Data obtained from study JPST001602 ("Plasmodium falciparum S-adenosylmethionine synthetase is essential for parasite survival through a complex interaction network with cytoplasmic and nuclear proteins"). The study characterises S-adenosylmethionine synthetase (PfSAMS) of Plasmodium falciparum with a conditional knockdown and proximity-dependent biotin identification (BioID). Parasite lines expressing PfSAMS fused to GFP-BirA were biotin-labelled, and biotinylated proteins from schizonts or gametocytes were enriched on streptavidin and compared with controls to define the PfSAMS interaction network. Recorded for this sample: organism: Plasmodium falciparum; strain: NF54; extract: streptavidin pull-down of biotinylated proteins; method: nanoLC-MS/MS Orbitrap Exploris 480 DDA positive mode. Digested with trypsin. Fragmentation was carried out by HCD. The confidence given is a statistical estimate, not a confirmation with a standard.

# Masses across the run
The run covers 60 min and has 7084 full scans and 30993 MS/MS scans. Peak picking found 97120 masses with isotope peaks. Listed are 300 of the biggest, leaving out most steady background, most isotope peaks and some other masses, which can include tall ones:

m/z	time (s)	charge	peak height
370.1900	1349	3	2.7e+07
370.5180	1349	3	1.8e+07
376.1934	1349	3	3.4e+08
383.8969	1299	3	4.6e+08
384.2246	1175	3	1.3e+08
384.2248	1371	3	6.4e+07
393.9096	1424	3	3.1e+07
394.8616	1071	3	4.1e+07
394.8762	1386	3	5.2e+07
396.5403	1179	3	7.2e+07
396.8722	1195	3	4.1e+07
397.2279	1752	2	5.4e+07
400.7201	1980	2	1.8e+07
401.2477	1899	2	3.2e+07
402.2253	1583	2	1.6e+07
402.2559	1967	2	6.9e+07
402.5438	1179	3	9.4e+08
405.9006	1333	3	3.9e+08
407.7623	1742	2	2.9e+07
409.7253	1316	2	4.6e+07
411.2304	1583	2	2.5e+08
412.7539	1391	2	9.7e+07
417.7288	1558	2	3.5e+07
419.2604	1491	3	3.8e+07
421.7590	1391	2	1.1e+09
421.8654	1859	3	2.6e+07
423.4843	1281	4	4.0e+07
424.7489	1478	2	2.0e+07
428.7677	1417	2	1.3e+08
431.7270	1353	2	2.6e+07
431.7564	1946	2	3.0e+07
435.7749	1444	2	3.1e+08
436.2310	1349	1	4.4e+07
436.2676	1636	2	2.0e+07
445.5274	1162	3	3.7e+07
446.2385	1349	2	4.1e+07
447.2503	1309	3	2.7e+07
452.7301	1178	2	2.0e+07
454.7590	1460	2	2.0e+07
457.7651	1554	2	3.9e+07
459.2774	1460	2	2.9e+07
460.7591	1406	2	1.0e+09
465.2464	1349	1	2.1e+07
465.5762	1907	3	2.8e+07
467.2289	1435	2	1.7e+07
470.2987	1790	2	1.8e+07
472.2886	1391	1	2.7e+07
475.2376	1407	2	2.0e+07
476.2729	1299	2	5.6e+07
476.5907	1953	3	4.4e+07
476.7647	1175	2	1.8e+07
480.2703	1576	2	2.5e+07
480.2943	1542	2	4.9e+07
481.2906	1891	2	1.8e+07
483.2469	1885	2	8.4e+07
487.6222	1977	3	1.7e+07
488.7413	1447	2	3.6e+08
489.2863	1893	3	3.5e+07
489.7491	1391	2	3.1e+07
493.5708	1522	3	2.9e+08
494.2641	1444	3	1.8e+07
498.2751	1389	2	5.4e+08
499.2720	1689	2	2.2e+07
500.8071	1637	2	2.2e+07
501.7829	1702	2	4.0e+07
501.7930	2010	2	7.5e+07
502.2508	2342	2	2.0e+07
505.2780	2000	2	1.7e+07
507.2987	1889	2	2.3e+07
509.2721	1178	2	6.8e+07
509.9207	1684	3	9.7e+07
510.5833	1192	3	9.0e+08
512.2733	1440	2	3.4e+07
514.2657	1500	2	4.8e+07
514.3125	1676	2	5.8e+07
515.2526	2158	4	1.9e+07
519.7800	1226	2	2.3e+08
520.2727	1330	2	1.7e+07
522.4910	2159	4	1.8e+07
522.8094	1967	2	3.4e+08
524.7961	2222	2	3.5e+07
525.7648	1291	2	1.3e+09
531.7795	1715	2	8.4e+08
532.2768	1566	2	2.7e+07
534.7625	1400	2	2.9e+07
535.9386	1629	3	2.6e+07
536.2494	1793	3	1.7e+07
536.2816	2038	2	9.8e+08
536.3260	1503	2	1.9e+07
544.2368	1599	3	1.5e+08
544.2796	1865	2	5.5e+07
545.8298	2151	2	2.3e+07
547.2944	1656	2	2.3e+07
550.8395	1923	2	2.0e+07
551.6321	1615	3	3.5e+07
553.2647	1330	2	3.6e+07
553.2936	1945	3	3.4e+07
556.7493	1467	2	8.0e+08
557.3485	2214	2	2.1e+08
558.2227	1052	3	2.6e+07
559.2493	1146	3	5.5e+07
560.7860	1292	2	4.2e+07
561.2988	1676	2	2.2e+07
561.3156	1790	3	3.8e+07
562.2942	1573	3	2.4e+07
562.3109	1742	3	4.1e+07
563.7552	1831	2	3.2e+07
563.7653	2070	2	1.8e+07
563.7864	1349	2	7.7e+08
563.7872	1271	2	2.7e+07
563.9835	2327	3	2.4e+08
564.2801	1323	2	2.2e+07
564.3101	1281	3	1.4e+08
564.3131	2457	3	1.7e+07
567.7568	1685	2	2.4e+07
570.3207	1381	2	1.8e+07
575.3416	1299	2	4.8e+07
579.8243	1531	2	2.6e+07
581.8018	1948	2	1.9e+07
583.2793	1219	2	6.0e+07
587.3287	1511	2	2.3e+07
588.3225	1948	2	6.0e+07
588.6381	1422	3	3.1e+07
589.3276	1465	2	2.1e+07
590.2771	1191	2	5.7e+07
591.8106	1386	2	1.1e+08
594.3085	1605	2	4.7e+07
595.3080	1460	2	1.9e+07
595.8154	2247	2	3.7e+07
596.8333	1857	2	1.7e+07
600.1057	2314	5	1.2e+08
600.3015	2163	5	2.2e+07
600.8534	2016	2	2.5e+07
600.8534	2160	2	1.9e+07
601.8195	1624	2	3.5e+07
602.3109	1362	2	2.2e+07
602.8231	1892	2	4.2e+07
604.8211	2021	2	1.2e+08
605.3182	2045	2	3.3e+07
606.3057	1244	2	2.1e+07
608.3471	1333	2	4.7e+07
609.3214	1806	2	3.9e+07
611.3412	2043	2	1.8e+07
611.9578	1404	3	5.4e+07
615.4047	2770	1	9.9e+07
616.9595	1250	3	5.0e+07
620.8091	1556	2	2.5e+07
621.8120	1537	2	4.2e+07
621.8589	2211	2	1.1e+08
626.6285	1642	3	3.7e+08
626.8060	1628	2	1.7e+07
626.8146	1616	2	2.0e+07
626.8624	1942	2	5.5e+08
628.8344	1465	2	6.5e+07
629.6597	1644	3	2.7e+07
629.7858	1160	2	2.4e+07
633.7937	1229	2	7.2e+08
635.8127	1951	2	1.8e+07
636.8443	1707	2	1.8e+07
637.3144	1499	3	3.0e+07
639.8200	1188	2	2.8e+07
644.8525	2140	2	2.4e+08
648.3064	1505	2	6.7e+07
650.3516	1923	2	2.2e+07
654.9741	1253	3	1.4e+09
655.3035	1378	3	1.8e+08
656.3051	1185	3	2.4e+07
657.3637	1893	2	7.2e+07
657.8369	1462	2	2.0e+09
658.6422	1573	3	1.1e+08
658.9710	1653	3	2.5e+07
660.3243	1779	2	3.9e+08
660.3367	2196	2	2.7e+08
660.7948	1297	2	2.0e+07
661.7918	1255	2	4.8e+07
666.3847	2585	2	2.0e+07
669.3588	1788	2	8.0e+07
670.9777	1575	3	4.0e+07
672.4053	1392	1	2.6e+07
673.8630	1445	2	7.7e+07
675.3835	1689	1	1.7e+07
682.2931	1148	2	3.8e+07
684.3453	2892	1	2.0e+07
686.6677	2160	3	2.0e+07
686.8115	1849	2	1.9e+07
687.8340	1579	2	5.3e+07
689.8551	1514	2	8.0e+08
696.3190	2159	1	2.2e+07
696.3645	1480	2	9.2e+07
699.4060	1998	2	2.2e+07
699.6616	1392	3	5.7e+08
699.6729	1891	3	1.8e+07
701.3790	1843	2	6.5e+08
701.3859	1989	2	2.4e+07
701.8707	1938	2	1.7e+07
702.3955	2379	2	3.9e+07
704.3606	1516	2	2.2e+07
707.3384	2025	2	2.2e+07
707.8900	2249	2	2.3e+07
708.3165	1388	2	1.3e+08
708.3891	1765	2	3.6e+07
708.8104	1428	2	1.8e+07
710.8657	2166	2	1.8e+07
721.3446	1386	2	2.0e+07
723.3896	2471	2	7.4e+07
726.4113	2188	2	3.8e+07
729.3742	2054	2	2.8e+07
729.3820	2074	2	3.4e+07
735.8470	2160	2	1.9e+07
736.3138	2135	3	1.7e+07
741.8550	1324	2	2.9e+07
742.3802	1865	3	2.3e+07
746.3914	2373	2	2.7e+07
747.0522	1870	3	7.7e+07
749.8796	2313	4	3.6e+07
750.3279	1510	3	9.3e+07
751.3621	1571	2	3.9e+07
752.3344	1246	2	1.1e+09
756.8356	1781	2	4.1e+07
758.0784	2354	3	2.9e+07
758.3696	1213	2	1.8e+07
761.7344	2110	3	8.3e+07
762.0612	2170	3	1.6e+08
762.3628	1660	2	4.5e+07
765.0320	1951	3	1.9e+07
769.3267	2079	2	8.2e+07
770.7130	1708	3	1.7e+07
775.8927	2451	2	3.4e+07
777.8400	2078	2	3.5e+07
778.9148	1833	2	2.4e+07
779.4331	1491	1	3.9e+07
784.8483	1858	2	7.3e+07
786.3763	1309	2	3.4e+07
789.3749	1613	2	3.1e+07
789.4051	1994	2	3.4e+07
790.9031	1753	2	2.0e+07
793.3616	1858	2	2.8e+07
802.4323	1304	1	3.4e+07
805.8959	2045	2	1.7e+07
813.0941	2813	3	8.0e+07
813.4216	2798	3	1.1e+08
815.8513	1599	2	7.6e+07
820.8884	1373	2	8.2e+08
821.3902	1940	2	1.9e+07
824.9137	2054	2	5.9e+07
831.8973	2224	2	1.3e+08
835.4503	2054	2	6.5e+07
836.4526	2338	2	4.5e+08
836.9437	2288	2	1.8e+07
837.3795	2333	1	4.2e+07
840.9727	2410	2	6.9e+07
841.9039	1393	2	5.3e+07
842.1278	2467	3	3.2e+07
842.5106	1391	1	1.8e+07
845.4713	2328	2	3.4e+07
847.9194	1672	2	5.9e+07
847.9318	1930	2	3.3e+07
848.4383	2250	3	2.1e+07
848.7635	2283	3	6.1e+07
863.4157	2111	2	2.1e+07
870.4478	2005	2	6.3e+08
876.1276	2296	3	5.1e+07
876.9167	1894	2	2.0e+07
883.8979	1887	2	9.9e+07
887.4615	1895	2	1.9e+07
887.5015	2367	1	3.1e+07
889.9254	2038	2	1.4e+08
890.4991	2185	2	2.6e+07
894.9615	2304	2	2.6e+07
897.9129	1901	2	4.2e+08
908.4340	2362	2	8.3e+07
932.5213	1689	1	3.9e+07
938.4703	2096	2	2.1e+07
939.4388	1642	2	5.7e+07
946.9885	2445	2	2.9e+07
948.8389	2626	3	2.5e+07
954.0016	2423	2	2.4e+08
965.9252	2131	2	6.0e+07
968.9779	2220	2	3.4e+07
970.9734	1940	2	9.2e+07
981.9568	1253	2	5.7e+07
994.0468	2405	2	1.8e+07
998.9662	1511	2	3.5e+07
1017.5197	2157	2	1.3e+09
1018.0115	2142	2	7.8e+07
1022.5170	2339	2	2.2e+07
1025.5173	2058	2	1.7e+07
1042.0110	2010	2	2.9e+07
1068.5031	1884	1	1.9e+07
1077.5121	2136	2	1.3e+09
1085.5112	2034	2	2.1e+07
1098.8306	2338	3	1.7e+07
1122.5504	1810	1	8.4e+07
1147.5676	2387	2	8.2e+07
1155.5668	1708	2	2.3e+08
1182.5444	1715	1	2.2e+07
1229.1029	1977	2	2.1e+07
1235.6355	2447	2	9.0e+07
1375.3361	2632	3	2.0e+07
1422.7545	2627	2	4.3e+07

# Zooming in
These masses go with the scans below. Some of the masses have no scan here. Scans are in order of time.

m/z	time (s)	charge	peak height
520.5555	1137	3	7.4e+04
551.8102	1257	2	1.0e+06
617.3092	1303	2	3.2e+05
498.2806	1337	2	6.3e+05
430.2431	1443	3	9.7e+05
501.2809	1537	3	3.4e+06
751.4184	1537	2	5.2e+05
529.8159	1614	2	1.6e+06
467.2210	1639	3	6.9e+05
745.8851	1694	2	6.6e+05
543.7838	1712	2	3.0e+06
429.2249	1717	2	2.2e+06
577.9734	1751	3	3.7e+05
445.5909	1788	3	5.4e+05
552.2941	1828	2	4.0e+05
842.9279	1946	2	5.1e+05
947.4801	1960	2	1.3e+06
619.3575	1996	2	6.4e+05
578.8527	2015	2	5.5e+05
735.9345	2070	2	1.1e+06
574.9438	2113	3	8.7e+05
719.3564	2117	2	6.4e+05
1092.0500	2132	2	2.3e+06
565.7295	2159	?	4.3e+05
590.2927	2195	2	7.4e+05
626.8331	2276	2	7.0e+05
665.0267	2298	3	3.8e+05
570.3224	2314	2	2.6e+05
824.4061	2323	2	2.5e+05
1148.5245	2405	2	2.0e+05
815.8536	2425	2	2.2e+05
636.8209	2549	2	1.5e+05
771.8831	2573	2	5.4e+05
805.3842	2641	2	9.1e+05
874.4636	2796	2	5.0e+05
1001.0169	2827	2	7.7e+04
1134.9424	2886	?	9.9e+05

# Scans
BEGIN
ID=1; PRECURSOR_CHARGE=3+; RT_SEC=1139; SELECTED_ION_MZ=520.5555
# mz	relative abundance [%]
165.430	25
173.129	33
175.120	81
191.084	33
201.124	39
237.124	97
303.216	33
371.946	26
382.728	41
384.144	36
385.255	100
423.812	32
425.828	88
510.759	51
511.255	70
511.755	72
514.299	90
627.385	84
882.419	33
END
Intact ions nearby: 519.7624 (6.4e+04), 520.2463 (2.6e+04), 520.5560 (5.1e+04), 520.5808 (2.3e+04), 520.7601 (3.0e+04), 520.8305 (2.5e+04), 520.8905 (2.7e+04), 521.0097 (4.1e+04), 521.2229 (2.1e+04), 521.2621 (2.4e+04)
First choice: none found

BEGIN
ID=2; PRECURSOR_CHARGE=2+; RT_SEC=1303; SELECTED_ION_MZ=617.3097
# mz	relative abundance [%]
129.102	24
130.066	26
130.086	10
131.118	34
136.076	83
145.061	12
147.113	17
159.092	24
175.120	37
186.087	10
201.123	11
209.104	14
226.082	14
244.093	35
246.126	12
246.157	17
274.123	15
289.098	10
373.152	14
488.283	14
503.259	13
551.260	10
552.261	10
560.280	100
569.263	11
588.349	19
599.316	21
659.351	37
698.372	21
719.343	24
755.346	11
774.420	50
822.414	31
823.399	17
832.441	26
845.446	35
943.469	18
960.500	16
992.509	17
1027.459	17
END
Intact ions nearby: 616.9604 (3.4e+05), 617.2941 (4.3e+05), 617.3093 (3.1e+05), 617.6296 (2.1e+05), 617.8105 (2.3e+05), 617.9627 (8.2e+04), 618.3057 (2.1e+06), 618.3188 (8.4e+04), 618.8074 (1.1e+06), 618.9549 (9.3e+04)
First choice: LC[+57.0215]QLNNMNVK (90%)
Annotation: [(129.102, "y1-H2O"), (130.086, "y1-NH3"), (147.113, "y1"), (246.126, "a2"), (274.123, "b2"), (552.261, "y9-NH3^2"), (719.343, "y6"), (832.441, "y7"), (943.469, "y8-NH3"), (960.500, "y8")]

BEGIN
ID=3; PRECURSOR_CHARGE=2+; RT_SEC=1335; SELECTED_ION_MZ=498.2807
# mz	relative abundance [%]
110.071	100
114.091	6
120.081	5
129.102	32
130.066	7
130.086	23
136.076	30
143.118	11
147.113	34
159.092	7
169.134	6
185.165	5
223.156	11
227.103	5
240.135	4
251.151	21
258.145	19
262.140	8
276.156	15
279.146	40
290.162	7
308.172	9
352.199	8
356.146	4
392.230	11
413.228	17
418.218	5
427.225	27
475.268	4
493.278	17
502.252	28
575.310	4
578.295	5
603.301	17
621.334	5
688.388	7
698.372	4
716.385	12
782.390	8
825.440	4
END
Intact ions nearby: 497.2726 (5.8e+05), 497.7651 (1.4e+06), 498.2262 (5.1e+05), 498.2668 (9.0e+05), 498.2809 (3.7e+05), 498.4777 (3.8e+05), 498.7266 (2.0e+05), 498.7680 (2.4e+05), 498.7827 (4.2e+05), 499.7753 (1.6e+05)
First choice: GIHIEAIDK (99%)
Annotation: [(110.071, "Imm-H"), (129.102, "y1-H2O"), (130.086, "y1-NH3"), (143.118, "a2"), (147.113, "y1"), (223.156, "int(IH-CO)"), (251.151, "int(IH)"), (262.140, "y2"), (290.162, "b3-H2O"), (308.172, "b3"), (413.228, "y7^2"), (493.278, "int(IHIE)"), (575.310, "y5"), (621.334, "b6"), (688.388, "y6"), (825.440, "y7")]

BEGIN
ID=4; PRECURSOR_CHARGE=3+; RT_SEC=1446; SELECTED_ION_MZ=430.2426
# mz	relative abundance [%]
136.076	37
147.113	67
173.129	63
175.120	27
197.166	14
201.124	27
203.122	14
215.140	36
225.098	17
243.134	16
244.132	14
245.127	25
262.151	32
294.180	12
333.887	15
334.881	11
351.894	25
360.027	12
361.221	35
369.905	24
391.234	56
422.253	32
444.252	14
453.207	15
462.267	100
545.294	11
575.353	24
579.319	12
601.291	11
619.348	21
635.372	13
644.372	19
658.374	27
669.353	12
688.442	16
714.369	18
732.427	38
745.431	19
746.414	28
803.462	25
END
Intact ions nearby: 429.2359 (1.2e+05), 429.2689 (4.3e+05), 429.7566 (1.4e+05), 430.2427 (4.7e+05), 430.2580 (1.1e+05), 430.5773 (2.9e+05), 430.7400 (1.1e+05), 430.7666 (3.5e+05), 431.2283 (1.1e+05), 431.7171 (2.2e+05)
First choice: LEDKDLLTVSR (99%)
Annotation: [(175.120, "y1"), (215.140, "a2"), (243.134, "b2"), (245.127, "y2-NH3"), (262.151, "y2"), (361.221, "y3"), (444.252, "y4-H2O"), (462.267, "y4"), (575.353, "y5"), (579.319, "y10-H2O^2"), (601.291, "b5"), (688.442, "y6"), (714.369, "b6"), (803.462, "y7")]

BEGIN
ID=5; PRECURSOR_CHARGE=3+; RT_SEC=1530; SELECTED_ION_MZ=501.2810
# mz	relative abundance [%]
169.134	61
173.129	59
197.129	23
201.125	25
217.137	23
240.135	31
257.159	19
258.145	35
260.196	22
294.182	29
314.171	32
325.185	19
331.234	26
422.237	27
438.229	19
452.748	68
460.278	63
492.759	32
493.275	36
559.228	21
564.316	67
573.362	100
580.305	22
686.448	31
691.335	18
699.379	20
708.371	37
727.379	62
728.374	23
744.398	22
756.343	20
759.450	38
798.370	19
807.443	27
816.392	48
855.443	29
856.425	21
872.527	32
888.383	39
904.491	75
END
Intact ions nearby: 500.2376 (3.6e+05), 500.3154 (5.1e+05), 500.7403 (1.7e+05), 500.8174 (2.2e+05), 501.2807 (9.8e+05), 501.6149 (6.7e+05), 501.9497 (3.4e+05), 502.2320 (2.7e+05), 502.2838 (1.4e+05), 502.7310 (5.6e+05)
First choice: TKGEAGTGNIIEAIK (90%)
Annotation: [(260.196, "y2"), (314.171, "int(IEA)"), (331.234, "y3"), (460.278, "y4"), (573.362, "y5"), (686.448, "y6"), (798.370, "b9-H2O"), (816.392, "b9")]

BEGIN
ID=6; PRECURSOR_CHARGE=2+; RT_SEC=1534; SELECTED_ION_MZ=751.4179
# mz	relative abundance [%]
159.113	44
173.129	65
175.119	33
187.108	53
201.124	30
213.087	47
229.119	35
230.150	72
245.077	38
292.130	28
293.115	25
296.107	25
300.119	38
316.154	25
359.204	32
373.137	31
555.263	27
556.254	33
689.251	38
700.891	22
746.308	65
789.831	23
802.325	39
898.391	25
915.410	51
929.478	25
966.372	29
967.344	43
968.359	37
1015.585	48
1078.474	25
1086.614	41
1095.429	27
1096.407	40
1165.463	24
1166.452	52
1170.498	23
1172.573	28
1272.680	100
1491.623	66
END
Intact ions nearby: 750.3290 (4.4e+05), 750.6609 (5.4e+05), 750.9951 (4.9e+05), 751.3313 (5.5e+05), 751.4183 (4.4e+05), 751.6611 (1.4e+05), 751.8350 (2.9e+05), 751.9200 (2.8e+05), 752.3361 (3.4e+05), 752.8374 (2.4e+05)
First choice: TKGEAGTGNIIEAIK (90%)
Annotation: [(230.150, "b2"), (700.891, "y14^2"), (929.478, "b10"), (1015.585, "y10"), (1086.614, "y11"), (1272.680, "y13")]

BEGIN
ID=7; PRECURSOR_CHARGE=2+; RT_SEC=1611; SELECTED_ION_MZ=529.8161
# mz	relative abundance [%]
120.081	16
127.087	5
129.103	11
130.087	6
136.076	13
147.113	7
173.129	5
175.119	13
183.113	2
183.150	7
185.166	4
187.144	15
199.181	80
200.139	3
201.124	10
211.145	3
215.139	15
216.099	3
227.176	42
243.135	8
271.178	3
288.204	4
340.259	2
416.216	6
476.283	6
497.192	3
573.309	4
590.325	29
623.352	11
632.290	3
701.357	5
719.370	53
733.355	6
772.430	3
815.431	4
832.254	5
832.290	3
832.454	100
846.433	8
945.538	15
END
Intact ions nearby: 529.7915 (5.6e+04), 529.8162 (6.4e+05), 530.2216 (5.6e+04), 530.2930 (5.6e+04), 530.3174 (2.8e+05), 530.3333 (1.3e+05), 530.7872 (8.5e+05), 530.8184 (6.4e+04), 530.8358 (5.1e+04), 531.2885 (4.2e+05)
First choice: LLLENSTIR (99%)
Annotation: [(175.119, "y1"), (187.144, "int(TI-CO)"), (199.181, "a2"), (215.139, "int(TI)"), (227.176, "b2"), (243.135, "int(LE)"), (271.178, "y2-NH3"), (288.204, "y2"), (340.259, "b3"), (416.216, "int(NSTI)"), (476.283, "y4"), (590.325, "y5"), (701.357, "y6-H2O"), (719.370, "y6"), (815.431, "y7-NH3"), (832.454, "y7"), (945.538, "y8")]

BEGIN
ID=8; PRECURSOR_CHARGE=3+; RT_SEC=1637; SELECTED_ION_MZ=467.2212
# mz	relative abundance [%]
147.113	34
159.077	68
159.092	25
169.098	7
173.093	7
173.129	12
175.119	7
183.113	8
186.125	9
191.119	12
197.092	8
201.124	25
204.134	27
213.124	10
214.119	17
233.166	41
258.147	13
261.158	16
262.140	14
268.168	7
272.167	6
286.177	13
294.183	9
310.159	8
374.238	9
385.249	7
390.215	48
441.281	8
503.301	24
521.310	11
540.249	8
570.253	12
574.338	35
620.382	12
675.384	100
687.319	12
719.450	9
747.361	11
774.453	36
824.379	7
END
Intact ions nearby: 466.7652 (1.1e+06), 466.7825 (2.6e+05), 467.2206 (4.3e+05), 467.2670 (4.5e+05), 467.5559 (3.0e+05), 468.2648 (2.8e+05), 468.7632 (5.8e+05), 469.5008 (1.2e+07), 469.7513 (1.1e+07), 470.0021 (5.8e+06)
First choice: FINNSHFFMDK (99%)
Annotation: [(147.113, "y1"), (197.092, "y3^2"), (233.166, "a2"), (261.158, "b2"), (262.140, "y2"), (540.249, "y4"), (570.253, "y9^2"), (687.319, "y5"), (824.379, "y6")]

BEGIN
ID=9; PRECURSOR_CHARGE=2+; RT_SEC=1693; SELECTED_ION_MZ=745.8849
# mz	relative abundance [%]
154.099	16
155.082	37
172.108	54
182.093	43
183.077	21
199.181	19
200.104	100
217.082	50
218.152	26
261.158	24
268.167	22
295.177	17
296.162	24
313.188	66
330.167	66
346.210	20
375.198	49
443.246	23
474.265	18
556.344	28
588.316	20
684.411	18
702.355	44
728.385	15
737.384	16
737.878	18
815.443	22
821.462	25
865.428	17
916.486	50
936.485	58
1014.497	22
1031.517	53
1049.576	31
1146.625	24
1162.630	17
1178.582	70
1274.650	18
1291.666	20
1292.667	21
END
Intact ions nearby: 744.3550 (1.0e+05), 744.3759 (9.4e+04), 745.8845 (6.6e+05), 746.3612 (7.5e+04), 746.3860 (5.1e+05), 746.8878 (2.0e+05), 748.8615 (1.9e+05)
First choice: QAIFDTLNNVNNK (99%)
Annotation: [(172.108, "a2"), (182.093, "b2-H2O"), (183.077, "b2-NH3"), (200.104, "b2"), (217.082, "int(DT)"), (261.158, "y2"), (295.177, "b3-H2O"), (296.162, "b3-NH3"), (313.188, "b3"), (330.167, "int(DTL)"), (375.198, "y3"), (474.265, "y4"), (588.316, "y5"), (702.355, "y6"), (815.443, "y7"), (916.486, "y8"), (1014.497, "y9-NH3"), (1031.517, "y9"), (1178.582, "y10"), (1274.650, "y11-NH3"), (1291.666, "y11"), (1292.667, "y11 M+1")]

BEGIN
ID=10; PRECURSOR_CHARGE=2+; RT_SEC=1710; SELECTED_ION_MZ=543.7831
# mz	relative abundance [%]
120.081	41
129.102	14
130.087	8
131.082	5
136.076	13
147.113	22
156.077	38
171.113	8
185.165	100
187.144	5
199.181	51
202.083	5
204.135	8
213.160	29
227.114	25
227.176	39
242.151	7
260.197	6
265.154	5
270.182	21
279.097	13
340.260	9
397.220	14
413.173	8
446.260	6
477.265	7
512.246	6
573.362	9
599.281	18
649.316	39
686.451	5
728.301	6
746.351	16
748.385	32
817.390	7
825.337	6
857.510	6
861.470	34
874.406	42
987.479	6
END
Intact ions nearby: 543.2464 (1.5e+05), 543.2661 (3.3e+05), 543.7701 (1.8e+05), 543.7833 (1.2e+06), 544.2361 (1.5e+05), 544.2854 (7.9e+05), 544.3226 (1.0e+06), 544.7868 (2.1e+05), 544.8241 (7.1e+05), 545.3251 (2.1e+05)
First choice: VLGYYC[+57.0215]RR (85%); else something unlisted (15%)
Annotation: [(136.076, "Imm-Y"), (185.165, "a2"), (213.160, "b2"), (270.182, "b3"), (817.390, "y5"), (874.406, "y6"), (987.479, "y7")]
Likely co-fragmented peptide: LLLVGDSSVGK/2 at m/z 544.32, with y1 147.113, y2 204.135, b2 227.176, b3 340.260, y5 477.265, y7 649.316, y8 748.385, y9 861.470

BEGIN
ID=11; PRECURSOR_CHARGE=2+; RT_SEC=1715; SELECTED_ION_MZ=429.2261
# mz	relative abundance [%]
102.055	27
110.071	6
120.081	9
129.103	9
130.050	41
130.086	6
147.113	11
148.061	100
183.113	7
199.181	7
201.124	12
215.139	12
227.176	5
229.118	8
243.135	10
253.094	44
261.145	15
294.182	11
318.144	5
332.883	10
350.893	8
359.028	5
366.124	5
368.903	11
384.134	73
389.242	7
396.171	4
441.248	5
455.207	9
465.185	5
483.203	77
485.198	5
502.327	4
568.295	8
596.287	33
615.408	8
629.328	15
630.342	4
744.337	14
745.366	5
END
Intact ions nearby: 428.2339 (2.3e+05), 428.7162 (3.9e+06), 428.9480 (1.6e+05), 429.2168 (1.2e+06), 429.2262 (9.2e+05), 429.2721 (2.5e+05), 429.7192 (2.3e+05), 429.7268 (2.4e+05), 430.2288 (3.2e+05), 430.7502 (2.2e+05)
First choice: LDTSFFK (70%); else something unlisted (30%)
Annotation: [(120.081, "Imm-F"), (129.103, "y1-H2O"), (130.086, "y1-NH3"), (147.113, "y1"), (201.124, "a2"), (229.118, "b2"), (294.182, "y2"), (441.248, "y3"), (629.328, "y5")]

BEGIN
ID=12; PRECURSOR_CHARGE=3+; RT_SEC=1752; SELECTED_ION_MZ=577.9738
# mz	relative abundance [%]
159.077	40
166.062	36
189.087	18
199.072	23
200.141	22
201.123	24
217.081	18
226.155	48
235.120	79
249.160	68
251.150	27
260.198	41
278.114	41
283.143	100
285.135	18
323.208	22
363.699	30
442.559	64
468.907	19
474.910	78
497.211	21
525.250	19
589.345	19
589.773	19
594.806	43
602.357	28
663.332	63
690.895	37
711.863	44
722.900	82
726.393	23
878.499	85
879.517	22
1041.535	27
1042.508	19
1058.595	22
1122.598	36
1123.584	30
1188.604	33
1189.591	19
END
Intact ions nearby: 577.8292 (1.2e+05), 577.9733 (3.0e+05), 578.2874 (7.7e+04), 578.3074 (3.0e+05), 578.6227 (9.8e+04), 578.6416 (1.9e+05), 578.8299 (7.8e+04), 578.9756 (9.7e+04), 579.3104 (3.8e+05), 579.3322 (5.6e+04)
First choice: ASEPPKPLNYM[+15.9949]DILK (90%)
Annotation: [(159.077, "b2"), (260.198, "y2"), (690.895, "y12-CH4SO^2"), (722.900, "y12^2"), (1058.595, "y9-CH4SO"), (1122.598, "y9")]

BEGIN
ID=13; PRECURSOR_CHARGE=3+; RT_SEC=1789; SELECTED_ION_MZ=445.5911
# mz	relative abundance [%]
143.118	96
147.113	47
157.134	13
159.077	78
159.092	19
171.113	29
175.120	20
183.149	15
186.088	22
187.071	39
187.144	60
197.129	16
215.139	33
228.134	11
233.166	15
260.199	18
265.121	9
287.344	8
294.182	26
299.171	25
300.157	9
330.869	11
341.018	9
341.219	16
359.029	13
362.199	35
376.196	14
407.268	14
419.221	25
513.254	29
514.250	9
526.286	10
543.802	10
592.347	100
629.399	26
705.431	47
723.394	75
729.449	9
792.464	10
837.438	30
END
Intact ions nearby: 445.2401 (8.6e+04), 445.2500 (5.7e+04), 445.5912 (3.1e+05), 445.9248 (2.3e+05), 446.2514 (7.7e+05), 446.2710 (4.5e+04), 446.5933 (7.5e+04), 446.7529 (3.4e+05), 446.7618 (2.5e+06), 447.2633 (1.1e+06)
First choice: GLLTINPLHSNR (99%)
Annotation: [(143.118, "a2"), (171.113, "b2"), (175.120, "y1"), (362.199, "y6^2"), (376.196, "y3"), (419.221, "y7^2"), (513.254, "y4"), (526.286, "y9^2"), (723.394, "y6"), (837.438, "y7")]

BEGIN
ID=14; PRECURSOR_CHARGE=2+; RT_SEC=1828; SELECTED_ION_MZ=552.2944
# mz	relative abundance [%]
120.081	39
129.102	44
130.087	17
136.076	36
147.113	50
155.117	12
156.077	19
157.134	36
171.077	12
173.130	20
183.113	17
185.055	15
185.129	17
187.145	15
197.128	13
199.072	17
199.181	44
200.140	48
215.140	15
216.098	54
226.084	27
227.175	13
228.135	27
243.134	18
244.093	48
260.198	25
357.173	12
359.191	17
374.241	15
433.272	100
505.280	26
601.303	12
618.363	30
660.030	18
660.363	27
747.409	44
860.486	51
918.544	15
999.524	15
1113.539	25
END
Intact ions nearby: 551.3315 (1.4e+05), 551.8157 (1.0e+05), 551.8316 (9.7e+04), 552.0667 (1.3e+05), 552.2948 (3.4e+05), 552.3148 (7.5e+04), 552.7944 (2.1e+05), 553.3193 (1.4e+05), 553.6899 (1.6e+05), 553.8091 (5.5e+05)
First choice: NELELMNIK (99%)
Annotation: [(129.102, "y1-H2O"), (130.087, "y1-NH3"), (147.113, "y1"), (216.098, "a2"), (226.084, "b2-H2O"), (244.093, "b2"), (260.198, "y2"), (357.173, "b3"), (374.241, "y3"), (505.280, "y4"), (618.363, "y5"), (747.409, "y6"), (860.486, "y7")]

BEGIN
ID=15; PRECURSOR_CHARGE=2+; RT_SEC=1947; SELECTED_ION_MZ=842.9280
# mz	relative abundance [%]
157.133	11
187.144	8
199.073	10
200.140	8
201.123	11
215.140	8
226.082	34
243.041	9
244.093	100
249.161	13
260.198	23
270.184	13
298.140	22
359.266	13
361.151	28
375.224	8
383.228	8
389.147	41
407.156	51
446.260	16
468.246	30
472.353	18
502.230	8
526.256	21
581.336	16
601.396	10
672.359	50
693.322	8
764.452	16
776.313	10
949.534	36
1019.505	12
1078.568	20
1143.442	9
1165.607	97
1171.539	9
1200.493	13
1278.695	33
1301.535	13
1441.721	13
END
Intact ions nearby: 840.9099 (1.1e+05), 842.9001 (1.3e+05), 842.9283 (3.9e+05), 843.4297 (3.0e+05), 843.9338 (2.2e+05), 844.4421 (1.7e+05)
First choice: ENYLSEGQYELVIK (99%)
Annotation: [(201.123, "int(LS)"), (226.082, "b2-H2O"), (244.093, "b2"), (260.198, "y2"), (359.266, "y3"), (389.147, "b3-H2O"), (407.156, "b3"), (472.353, "y4"), (502.230, "b4-H2O"), (601.396, "y5"), (764.452, "y6"), (776.313, "b7-NH3"), (949.534, "y8"), (1078.568, "y9"), (1165.607, "y10"), (1278.695, "y11")]

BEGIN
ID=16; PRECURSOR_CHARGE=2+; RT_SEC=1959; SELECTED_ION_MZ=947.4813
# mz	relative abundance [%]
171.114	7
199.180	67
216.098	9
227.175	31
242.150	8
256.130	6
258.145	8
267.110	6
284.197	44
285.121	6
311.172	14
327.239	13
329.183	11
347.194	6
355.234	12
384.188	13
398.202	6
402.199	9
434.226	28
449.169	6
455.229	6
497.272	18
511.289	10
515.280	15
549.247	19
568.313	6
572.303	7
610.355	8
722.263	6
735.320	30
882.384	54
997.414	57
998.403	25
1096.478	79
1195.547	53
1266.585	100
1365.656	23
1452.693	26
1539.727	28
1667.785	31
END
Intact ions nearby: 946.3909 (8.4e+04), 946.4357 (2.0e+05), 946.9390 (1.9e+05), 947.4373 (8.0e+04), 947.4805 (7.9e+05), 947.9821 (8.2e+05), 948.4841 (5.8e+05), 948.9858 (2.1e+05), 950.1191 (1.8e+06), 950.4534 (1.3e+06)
First choice: IIGASSVAVVDFGEDSAEK (99%)
Annotation: [(171.114, "int(IG)"), (199.180, "a2"), (216.098, "int(GAS)"), (227.175, "b2"), (242.150, "int(IGA)"), (258.145, "y2-H2O"), (284.197, "b3"), (327.239, "a4"), (329.183, "y3-H2O"), (347.194, "y3"), (355.234, "b4"), (434.226, "y4"), (449.169, "int(DFGE)"), (511.289, "b6-H2O"), (549.247, "y5"), (610.355, "b7-H2O"), (735.320, "y7"), (882.384, "y8"), (997.414, "y9"), (1096.478, "y10"), (1195.547, "y11"), (1266.585, "y12"), (1365.656, "y13"), (1452.693, "y14"), (1539.727, "y15"), (1667.785, "y17")]

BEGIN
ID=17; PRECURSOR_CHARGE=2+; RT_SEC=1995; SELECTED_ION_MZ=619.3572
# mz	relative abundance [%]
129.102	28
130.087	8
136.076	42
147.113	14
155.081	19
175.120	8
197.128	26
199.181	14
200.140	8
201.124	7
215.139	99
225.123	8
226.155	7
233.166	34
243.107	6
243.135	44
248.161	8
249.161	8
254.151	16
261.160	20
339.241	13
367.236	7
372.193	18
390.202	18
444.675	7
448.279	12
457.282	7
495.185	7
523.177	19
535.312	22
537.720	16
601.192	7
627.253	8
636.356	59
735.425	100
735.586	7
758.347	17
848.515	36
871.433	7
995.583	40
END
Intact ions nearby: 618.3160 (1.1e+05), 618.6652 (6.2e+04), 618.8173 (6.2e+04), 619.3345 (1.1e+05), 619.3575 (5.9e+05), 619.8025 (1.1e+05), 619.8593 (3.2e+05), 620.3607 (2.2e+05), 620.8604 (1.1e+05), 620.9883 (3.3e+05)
First choice: EIFIVTSSLTK (99%)
Annotation: [(129.102, "y1-H2O"), (130.087, "y1-NH3"), (147.113, "y1"), (201.124, "int(VT)"), (215.139, "a2"), (225.123, "b2-H2O"), (233.166, "int(IF-CO)"), (243.135, "b2"), (248.161, "y2"), (261.160, "int(IF)"), (372.193, "b3-H2O"), (390.202, "b3"), (448.279, "y4"), (535.312, "y5"), (636.356, "y6"), (735.425, "y7"), (848.515, "y8"), (995.583, "y9")]

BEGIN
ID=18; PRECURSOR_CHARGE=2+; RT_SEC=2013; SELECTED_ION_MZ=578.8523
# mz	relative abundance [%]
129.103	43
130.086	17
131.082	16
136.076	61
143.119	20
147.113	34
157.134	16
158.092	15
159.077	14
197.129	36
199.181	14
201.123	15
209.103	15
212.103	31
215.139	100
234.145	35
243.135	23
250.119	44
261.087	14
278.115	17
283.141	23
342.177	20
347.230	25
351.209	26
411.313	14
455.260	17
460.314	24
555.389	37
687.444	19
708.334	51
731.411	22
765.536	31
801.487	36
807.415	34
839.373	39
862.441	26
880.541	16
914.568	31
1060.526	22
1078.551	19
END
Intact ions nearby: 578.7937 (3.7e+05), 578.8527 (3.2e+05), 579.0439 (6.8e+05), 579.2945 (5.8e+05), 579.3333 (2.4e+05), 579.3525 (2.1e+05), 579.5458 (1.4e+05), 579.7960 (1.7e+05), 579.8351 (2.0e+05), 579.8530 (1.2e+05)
First choice: EILNNILLSK (99%)
Annotation: [(129.103, "y1-H2O"), (130.086, "y1-NH3"), (147.113, "y1"), (215.139, "a2"), (234.145, "y2"), (243.135, "b2"), (342.177, "int(LNN)"), (347.230, "y3"), (455.260, "int(ILNN)"), (460.314, "y4"), (555.389, "y5-H2O"), (687.444, "y6"), (801.487, "y7"), (914.568, "y8")]

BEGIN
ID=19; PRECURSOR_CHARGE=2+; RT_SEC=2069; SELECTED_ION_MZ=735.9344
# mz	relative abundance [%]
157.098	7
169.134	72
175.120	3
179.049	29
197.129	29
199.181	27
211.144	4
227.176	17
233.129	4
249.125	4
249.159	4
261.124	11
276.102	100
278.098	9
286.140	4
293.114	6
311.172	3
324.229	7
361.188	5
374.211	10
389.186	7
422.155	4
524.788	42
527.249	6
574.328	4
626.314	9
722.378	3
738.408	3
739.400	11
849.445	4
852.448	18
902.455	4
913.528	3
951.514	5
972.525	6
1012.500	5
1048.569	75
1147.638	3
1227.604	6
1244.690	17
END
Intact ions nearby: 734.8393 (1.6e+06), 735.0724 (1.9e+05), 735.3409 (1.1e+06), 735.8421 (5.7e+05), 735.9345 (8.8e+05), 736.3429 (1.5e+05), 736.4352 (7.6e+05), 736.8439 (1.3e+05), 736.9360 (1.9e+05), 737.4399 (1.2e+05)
First choice: ILPVPVNSEVLYK (99%)
Annotation: [(199.181, "a2"), (227.176, "b2"), (311.172, "int(PVN)"), (324.229, "b3"), (524.788, "y9^2"), (527.249, "int(PVNSE)"), (574.328, "y10^2"), (626.314, "int(PVNSEV)"), (738.408, "y6"), (852.448, "y7"), (951.514, "y8"), (1048.569, "y9"), (1147.638, "y10"), (1244.690, "y11")]

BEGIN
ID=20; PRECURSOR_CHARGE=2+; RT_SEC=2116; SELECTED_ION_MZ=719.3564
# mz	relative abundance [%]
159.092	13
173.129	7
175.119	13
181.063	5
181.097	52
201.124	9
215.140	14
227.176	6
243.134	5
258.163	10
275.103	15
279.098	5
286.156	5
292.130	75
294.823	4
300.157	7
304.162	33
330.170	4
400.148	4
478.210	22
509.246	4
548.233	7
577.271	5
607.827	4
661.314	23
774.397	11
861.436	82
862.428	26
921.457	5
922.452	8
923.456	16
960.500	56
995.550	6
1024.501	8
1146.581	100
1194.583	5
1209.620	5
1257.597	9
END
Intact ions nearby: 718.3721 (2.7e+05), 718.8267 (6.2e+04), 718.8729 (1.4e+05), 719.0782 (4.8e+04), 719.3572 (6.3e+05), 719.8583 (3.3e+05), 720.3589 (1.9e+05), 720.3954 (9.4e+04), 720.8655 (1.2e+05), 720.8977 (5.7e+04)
First choice: YQWVSILEDER (99%)
Annotation: [(159.092, "Imm-W"), (173.129, "int(SI-CO)"), (175.119, "y1"), (201.124, "int(SI)"), (215.140, "int(LE-CO)"), (227.176, "int(IL)"), (243.134, "int(LE)"), (275.103, "b2-NH3"), (286.156, "int(WV)"), (292.130, "b2"), (304.162, "y2"), (478.210, "b3"), (548.233, "y4"), (577.271, "b4"), (661.314, "y5"), (774.397, "y6"), (861.436, "y7"), (960.500, "y8"), (1146.581, "y9")]

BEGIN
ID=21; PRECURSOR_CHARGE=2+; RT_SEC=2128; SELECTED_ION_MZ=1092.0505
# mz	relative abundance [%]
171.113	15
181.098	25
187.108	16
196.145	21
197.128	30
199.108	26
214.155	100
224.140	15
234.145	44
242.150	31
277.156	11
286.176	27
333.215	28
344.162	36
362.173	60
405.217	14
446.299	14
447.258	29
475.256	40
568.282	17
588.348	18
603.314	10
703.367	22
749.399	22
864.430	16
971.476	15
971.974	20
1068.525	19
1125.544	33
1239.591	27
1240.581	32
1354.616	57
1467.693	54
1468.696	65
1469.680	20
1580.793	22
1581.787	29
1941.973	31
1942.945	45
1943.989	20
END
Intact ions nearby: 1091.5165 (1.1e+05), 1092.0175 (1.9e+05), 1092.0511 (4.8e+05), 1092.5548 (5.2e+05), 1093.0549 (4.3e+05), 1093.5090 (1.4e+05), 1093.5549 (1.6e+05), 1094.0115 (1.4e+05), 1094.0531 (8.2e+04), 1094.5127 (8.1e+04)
First choice: QIPTYILDNGGFDSSEIVSK (99%)
Annotation: [(171.113, "int(PT-CO)"), (181.098, "int(PT-H2O)"), (187.108, "int(VS)"), (199.108, "int(PT)"), (214.155, "a2"), (224.140, "b2-H2O"), (234.145, "y2"), (242.150, "b2"), (277.156, "int(YI)"), (333.215, "y3"), (344.162, "int(PTY-H2O)"), (362.173, "int(PTY)"), (446.299, "y4"), (475.256, "int(IPTY)"), (603.314, "b5"), (703.367, "int(PTYILD)"), (749.399, "y7"), (864.430, "y8"), (971.476, "y18^2"), (971.974, "y18^2 M+1"), (1068.525, "y10"), (1125.544, "y11"), (1239.591, "y12"), (1354.616, "y13"), (1467.693, "y14"), (1468.696, "y14 M+1"), (1580.793, "y15"), (1581.787, "y15 M+1"), (1941.973, "y18")]

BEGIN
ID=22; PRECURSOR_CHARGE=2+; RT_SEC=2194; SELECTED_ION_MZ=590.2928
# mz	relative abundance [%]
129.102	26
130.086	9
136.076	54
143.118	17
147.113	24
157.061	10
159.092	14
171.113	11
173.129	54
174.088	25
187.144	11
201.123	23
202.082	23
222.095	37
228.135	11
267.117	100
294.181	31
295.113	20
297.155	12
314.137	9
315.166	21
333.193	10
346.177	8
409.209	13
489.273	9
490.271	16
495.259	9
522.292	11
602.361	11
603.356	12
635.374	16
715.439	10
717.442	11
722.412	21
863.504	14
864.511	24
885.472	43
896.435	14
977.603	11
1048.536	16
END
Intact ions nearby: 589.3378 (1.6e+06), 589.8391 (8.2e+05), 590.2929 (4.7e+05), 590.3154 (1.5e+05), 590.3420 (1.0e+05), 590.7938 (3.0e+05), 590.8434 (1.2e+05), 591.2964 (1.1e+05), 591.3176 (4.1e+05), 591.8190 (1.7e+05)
First choice: MYYSILDFK (99%)
Annotation: [(129.102, "y1-H2O"), (130.086, "y1-NH3"), (136.076, "Imm-Y"), (147.113, "y1"), (173.129, "int(SI-CO)"), (201.123, "int(SI)"), (267.117, "a2"), (294.181, "y2"), (295.113, "b2"), (409.209, "y3"), (489.273, "int(ILDF)"), (522.292, "y4"), (635.374, "y5"), (722.412, "y6"), (885.472, "y7"), (1048.536, "y8")]

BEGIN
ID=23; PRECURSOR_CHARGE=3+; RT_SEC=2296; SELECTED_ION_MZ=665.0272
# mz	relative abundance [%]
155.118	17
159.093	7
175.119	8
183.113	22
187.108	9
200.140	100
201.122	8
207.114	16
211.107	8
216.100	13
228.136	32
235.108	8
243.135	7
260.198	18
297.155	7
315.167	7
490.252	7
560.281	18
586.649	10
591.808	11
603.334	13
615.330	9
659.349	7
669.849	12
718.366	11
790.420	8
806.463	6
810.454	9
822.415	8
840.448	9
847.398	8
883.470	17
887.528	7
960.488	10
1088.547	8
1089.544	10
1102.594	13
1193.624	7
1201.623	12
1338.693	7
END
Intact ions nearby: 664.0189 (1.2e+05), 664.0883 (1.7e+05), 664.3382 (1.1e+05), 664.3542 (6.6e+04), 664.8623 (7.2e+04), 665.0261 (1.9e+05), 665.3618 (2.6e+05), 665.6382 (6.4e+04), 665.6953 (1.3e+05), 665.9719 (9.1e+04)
First choice: NLSVLQHLQLEDLDDLK (99%)
Annotation: [(183.113, "int(LS-H2O)"), (187.108, "int(SV)"), (200.140, "a2"), (201.122, "int(LS)"), (211.107, "b2-NH3"), (228.136, "b2"), (243.135, "int(LE)"), (260.198, "y2"), (297.155, "b3-H2O"), (315.167, "b3"), (490.252, "y4"), (603.334, "y5"), (659.349, "p-NH3^3"), (669.849, "y11^2"), (718.366, "y6"), (790.420, "y13^2"), (847.398, "y7"), (883.470, "y15^2"), (960.488, "y8"), (1088.547, "y9"), (1089.544, "y9 M+1"), (1201.623, "y10"), (1338.693, "y11")]

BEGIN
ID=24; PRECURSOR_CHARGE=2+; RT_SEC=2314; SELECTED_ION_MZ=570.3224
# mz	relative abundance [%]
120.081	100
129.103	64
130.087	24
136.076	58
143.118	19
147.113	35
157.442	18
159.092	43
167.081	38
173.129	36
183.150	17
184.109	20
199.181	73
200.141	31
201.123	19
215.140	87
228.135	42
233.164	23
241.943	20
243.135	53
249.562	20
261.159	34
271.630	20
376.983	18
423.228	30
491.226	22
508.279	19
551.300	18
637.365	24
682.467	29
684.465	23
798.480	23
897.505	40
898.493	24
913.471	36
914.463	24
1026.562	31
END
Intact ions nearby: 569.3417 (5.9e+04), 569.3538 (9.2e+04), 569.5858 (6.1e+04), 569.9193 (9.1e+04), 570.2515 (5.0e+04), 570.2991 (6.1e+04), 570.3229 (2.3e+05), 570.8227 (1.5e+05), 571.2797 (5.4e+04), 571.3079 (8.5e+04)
First choice: IEFILTFEK (98%)
Annotation: [(120.081, "Imm-F"), (129.103, "y1-H2O"), (130.087, "y1-NH3"), (147.113, "y1"), (215.140, "a2"), (243.135, "b2"), (423.228, "y3"), (637.365, "y5"), (897.505, "y7"), (1026.562, "y8")]

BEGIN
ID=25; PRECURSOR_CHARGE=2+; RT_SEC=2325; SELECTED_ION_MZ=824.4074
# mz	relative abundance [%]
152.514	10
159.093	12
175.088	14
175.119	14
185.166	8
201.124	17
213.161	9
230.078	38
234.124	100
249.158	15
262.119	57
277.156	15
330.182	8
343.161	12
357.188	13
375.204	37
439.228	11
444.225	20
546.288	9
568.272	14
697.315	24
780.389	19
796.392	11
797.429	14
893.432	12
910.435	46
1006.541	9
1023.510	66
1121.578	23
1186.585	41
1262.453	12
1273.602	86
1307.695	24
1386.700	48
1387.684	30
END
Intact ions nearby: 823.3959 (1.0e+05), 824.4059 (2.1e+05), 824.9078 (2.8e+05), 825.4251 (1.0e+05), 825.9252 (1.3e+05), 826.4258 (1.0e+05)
First choice: NFLSYLNVEEYTR (99%)
Annotation: [(175.119, "y1"), (201.124, "int(LS)"), (234.124, "a2"), (249.158, "int(YL-CO)"), (262.119, "b2"), (277.156, "int(YL)"), (343.161, "int(NVE)"), (357.188, "b3-H2O"), (375.204, "b3"), (439.228, "y3"), (444.225, "b4-H2O"), (568.272, "y4"), (697.315, "y5"), (796.392, "y6"), (910.435, "y7"), (1023.510, "y8"), (1186.585, "y9"), (1273.602, "y10"), (1386.700, "y11")]

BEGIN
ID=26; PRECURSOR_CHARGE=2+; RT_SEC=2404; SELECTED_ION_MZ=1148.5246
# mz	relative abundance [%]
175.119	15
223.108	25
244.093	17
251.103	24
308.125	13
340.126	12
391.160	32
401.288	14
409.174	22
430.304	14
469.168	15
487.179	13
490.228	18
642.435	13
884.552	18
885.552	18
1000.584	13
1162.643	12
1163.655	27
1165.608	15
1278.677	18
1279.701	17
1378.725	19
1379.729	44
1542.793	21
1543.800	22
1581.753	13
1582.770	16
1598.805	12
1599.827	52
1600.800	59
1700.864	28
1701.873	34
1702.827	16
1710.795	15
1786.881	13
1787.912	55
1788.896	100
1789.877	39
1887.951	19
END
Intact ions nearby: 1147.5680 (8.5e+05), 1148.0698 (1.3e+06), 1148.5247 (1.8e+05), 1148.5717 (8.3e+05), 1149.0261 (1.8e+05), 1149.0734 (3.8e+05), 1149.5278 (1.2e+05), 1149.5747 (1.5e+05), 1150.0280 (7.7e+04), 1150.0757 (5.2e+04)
First choice: ENNEVESDDVFFYYDGLIK (90%)
Annotation: [(244.093, "b2"), (340.126, "b3-H2O"), (430.304, "y4"), (469.168, "b4-H2O"), (487.179, "b4"), (1165.608, "y9"), (1581.753, "y13"), (1710.795, "y14")]

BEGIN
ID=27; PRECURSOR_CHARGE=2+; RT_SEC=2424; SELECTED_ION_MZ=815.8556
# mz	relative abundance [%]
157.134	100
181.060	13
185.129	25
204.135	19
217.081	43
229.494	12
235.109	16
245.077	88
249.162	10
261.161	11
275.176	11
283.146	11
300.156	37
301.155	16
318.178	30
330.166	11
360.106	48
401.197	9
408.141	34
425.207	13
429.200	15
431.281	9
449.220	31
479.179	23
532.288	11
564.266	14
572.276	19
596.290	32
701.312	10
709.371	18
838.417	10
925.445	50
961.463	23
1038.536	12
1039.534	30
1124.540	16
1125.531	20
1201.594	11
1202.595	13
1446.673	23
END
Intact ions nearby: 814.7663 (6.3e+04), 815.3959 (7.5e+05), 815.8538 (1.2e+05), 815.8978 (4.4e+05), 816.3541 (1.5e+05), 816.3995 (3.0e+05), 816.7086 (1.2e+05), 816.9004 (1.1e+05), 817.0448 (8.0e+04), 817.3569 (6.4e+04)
First choice: DEDFYFLEFYDK (99%)
Annotation: [(217.081, "a2"), (245.077, "b2"), (360.106, "b3"), (425.207, "y3"), (572.276, "y4"), (701.312, "y5"), (961.463, "y7"), (1124.540, "y8")]
Likely co-fragmented peptide: AIDEYISEIFMNGK/2 at m/z 815.40, with b2 185.129, y2 204.135, b3 300.156, y3 318.178, b4 429.200, y4 449.220, y5 596.290, y6 709.371, y7 838.417, y8 925.445, y9 1038.536, y10 1201.594

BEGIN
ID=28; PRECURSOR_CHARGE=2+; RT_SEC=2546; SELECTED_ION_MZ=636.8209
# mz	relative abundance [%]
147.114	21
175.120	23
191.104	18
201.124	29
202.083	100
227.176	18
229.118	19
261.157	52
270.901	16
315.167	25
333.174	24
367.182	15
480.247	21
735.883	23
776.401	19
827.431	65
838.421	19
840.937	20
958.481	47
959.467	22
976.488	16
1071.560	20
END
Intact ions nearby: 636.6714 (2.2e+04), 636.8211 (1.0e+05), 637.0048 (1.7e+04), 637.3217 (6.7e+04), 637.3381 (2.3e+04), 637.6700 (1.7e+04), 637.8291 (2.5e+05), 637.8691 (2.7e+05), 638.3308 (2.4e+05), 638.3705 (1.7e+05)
First choice: SNIMSLFFGEK (99%)
Annotation: [(147.114, "y1"), (201.124, "int(SL)"), (202.083, "b2"), (315.167, "b3"), (333.174, "y3"), (480.247, "y4"), (827.431, "y7"), (958.481, "y8"), (1071.560, "y9")]

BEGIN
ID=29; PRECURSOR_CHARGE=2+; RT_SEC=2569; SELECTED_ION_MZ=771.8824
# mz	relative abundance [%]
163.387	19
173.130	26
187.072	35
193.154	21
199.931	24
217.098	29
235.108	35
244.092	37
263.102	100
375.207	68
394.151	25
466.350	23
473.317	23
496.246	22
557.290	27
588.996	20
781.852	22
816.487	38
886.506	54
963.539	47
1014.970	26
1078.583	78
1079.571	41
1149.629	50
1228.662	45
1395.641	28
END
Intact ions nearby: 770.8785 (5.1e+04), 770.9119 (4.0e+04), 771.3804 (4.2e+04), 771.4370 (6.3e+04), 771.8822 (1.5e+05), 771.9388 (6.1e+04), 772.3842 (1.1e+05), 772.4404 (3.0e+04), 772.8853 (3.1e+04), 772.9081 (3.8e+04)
First choice: FDMADFTIENVLK (99%)
Annotation: [(235.108, "a2"), (263.102, "b2"), (394.151, "b3"), (473.317, "y4"), (816.487, "y7"), (963.539, "y8"), (1078.583, "y9"), (1149.629, "y10")]

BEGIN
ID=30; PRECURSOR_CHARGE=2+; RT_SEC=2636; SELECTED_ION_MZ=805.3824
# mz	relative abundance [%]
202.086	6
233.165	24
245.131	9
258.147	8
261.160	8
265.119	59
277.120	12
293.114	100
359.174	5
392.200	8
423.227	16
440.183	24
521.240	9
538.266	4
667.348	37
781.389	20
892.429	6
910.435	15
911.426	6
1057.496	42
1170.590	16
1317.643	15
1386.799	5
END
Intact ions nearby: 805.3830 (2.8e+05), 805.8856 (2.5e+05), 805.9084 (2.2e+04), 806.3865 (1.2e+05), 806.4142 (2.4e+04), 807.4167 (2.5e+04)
First choice: YEFLFENPFFEK (99%)
Annotation: [(233.165, "int(FL-CO)"), (245.131, "int(PF)"), (258.147, "y2-H2O"), (261.160, "int(FL)"), (265.119, "a2"), (277.120, "int(EF)"), (293.114, "b2"), (359.174, "int(NPF)"), (392.200, "int(PFF)"), (423.227, "y3"), (440.183, "b3"), (521.240, "int(PFFE)"), (667.348, "y5"), (781.389, "y6"), (892.429, "y7-H2O"), (910.435, "y7"), (1057.496, "y8"), (1170.590, "y9"), (1317.643, "y10")]

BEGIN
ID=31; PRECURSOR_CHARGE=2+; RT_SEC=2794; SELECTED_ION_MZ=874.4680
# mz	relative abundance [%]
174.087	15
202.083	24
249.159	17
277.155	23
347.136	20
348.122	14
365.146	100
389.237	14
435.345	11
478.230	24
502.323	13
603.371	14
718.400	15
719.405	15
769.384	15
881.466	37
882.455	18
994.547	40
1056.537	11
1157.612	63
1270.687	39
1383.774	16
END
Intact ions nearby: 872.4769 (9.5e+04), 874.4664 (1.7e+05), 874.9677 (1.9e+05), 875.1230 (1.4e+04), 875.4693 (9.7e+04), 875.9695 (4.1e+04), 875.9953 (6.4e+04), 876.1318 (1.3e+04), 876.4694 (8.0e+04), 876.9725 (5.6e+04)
First choice: NSYLLYLYDTLLEK (99%)
Annotation: [(174.087, "a2"), (202.083, "b2"), (249.159, "int(YL-CO)"), (277.155, "int(YL)"), (347.136, "b3-H2O"), (348.122, "b3-NH3"), (365.146, "b3"), (389.237, "y3"), (478.230, "b4"), (502.323, "y4"), (603.371, "y5"), (718.400, "y6"), (881.466, "y7"), (994.547, "y8"), (1157.612, "y9"), (1270.687, "y10"), (1383.774, "y11")]

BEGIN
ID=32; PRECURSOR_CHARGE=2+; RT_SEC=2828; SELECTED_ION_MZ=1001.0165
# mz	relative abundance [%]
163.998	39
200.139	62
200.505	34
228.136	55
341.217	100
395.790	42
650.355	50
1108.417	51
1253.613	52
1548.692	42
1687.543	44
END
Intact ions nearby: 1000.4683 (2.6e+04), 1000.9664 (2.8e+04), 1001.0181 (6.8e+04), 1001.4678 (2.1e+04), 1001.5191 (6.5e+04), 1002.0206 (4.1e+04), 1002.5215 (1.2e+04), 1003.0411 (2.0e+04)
First choice: NLLIYMFENNVFLNEK (90%)
Annotation: [(200.139, "a2"), (228.136, "b2"), (341.217, "b3"), (650.355, "y5"), (1253.613, "y10")]

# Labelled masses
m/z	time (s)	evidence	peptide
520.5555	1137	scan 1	not assigned
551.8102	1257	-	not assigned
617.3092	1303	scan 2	LC[+57.0215]QLNNMNVK
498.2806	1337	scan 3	GIHIEAIDK
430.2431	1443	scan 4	LEDKDLLTVSR
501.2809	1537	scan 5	TKGEAGTGNIIEAIK
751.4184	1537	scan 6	TKGEAGTGNIIEAIK
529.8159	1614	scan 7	LLLENSTIR
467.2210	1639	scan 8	FINNSHFFMDK
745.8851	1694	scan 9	QAIFDTLNNVNNK
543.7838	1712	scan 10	VLGYYC[+57.0215]RR
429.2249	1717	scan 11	LDTSFFK (uncertain)
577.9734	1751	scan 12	ASEPPKPLNYM[+15.9949]DILK
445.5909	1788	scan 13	GLLTINPLHSNR
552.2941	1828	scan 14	NELELMNIK
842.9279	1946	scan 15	ENYLSEGQYELVIK
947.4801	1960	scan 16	IIGASSVAVVDFGEDSAEK
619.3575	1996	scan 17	EIFIVTSSLTK
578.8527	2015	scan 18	EILNNILLSK
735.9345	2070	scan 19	ILPVPVNSEVLYK
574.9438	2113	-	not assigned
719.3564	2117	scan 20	YQWVSILEDER
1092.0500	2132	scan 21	QIPTYILDNGGFDSSEIVSK
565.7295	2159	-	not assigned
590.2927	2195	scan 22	MYYSILDFK
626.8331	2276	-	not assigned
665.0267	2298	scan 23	NLSVLQHLQLEDLDDLK
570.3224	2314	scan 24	IEFILTFEK
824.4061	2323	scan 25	NFLSYLNVEEYTR
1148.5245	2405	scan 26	ENNEVESDDVFFYYDGLIK
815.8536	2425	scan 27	DEDFYFLEFYDK
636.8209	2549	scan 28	SNIMSLFFGEK
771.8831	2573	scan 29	FDMADFTIENVLK
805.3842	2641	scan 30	YEFLFENPFFEK
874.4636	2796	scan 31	NSYLLYLYDTLLEK
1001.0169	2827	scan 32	NLLIYMFENNVFLNEK
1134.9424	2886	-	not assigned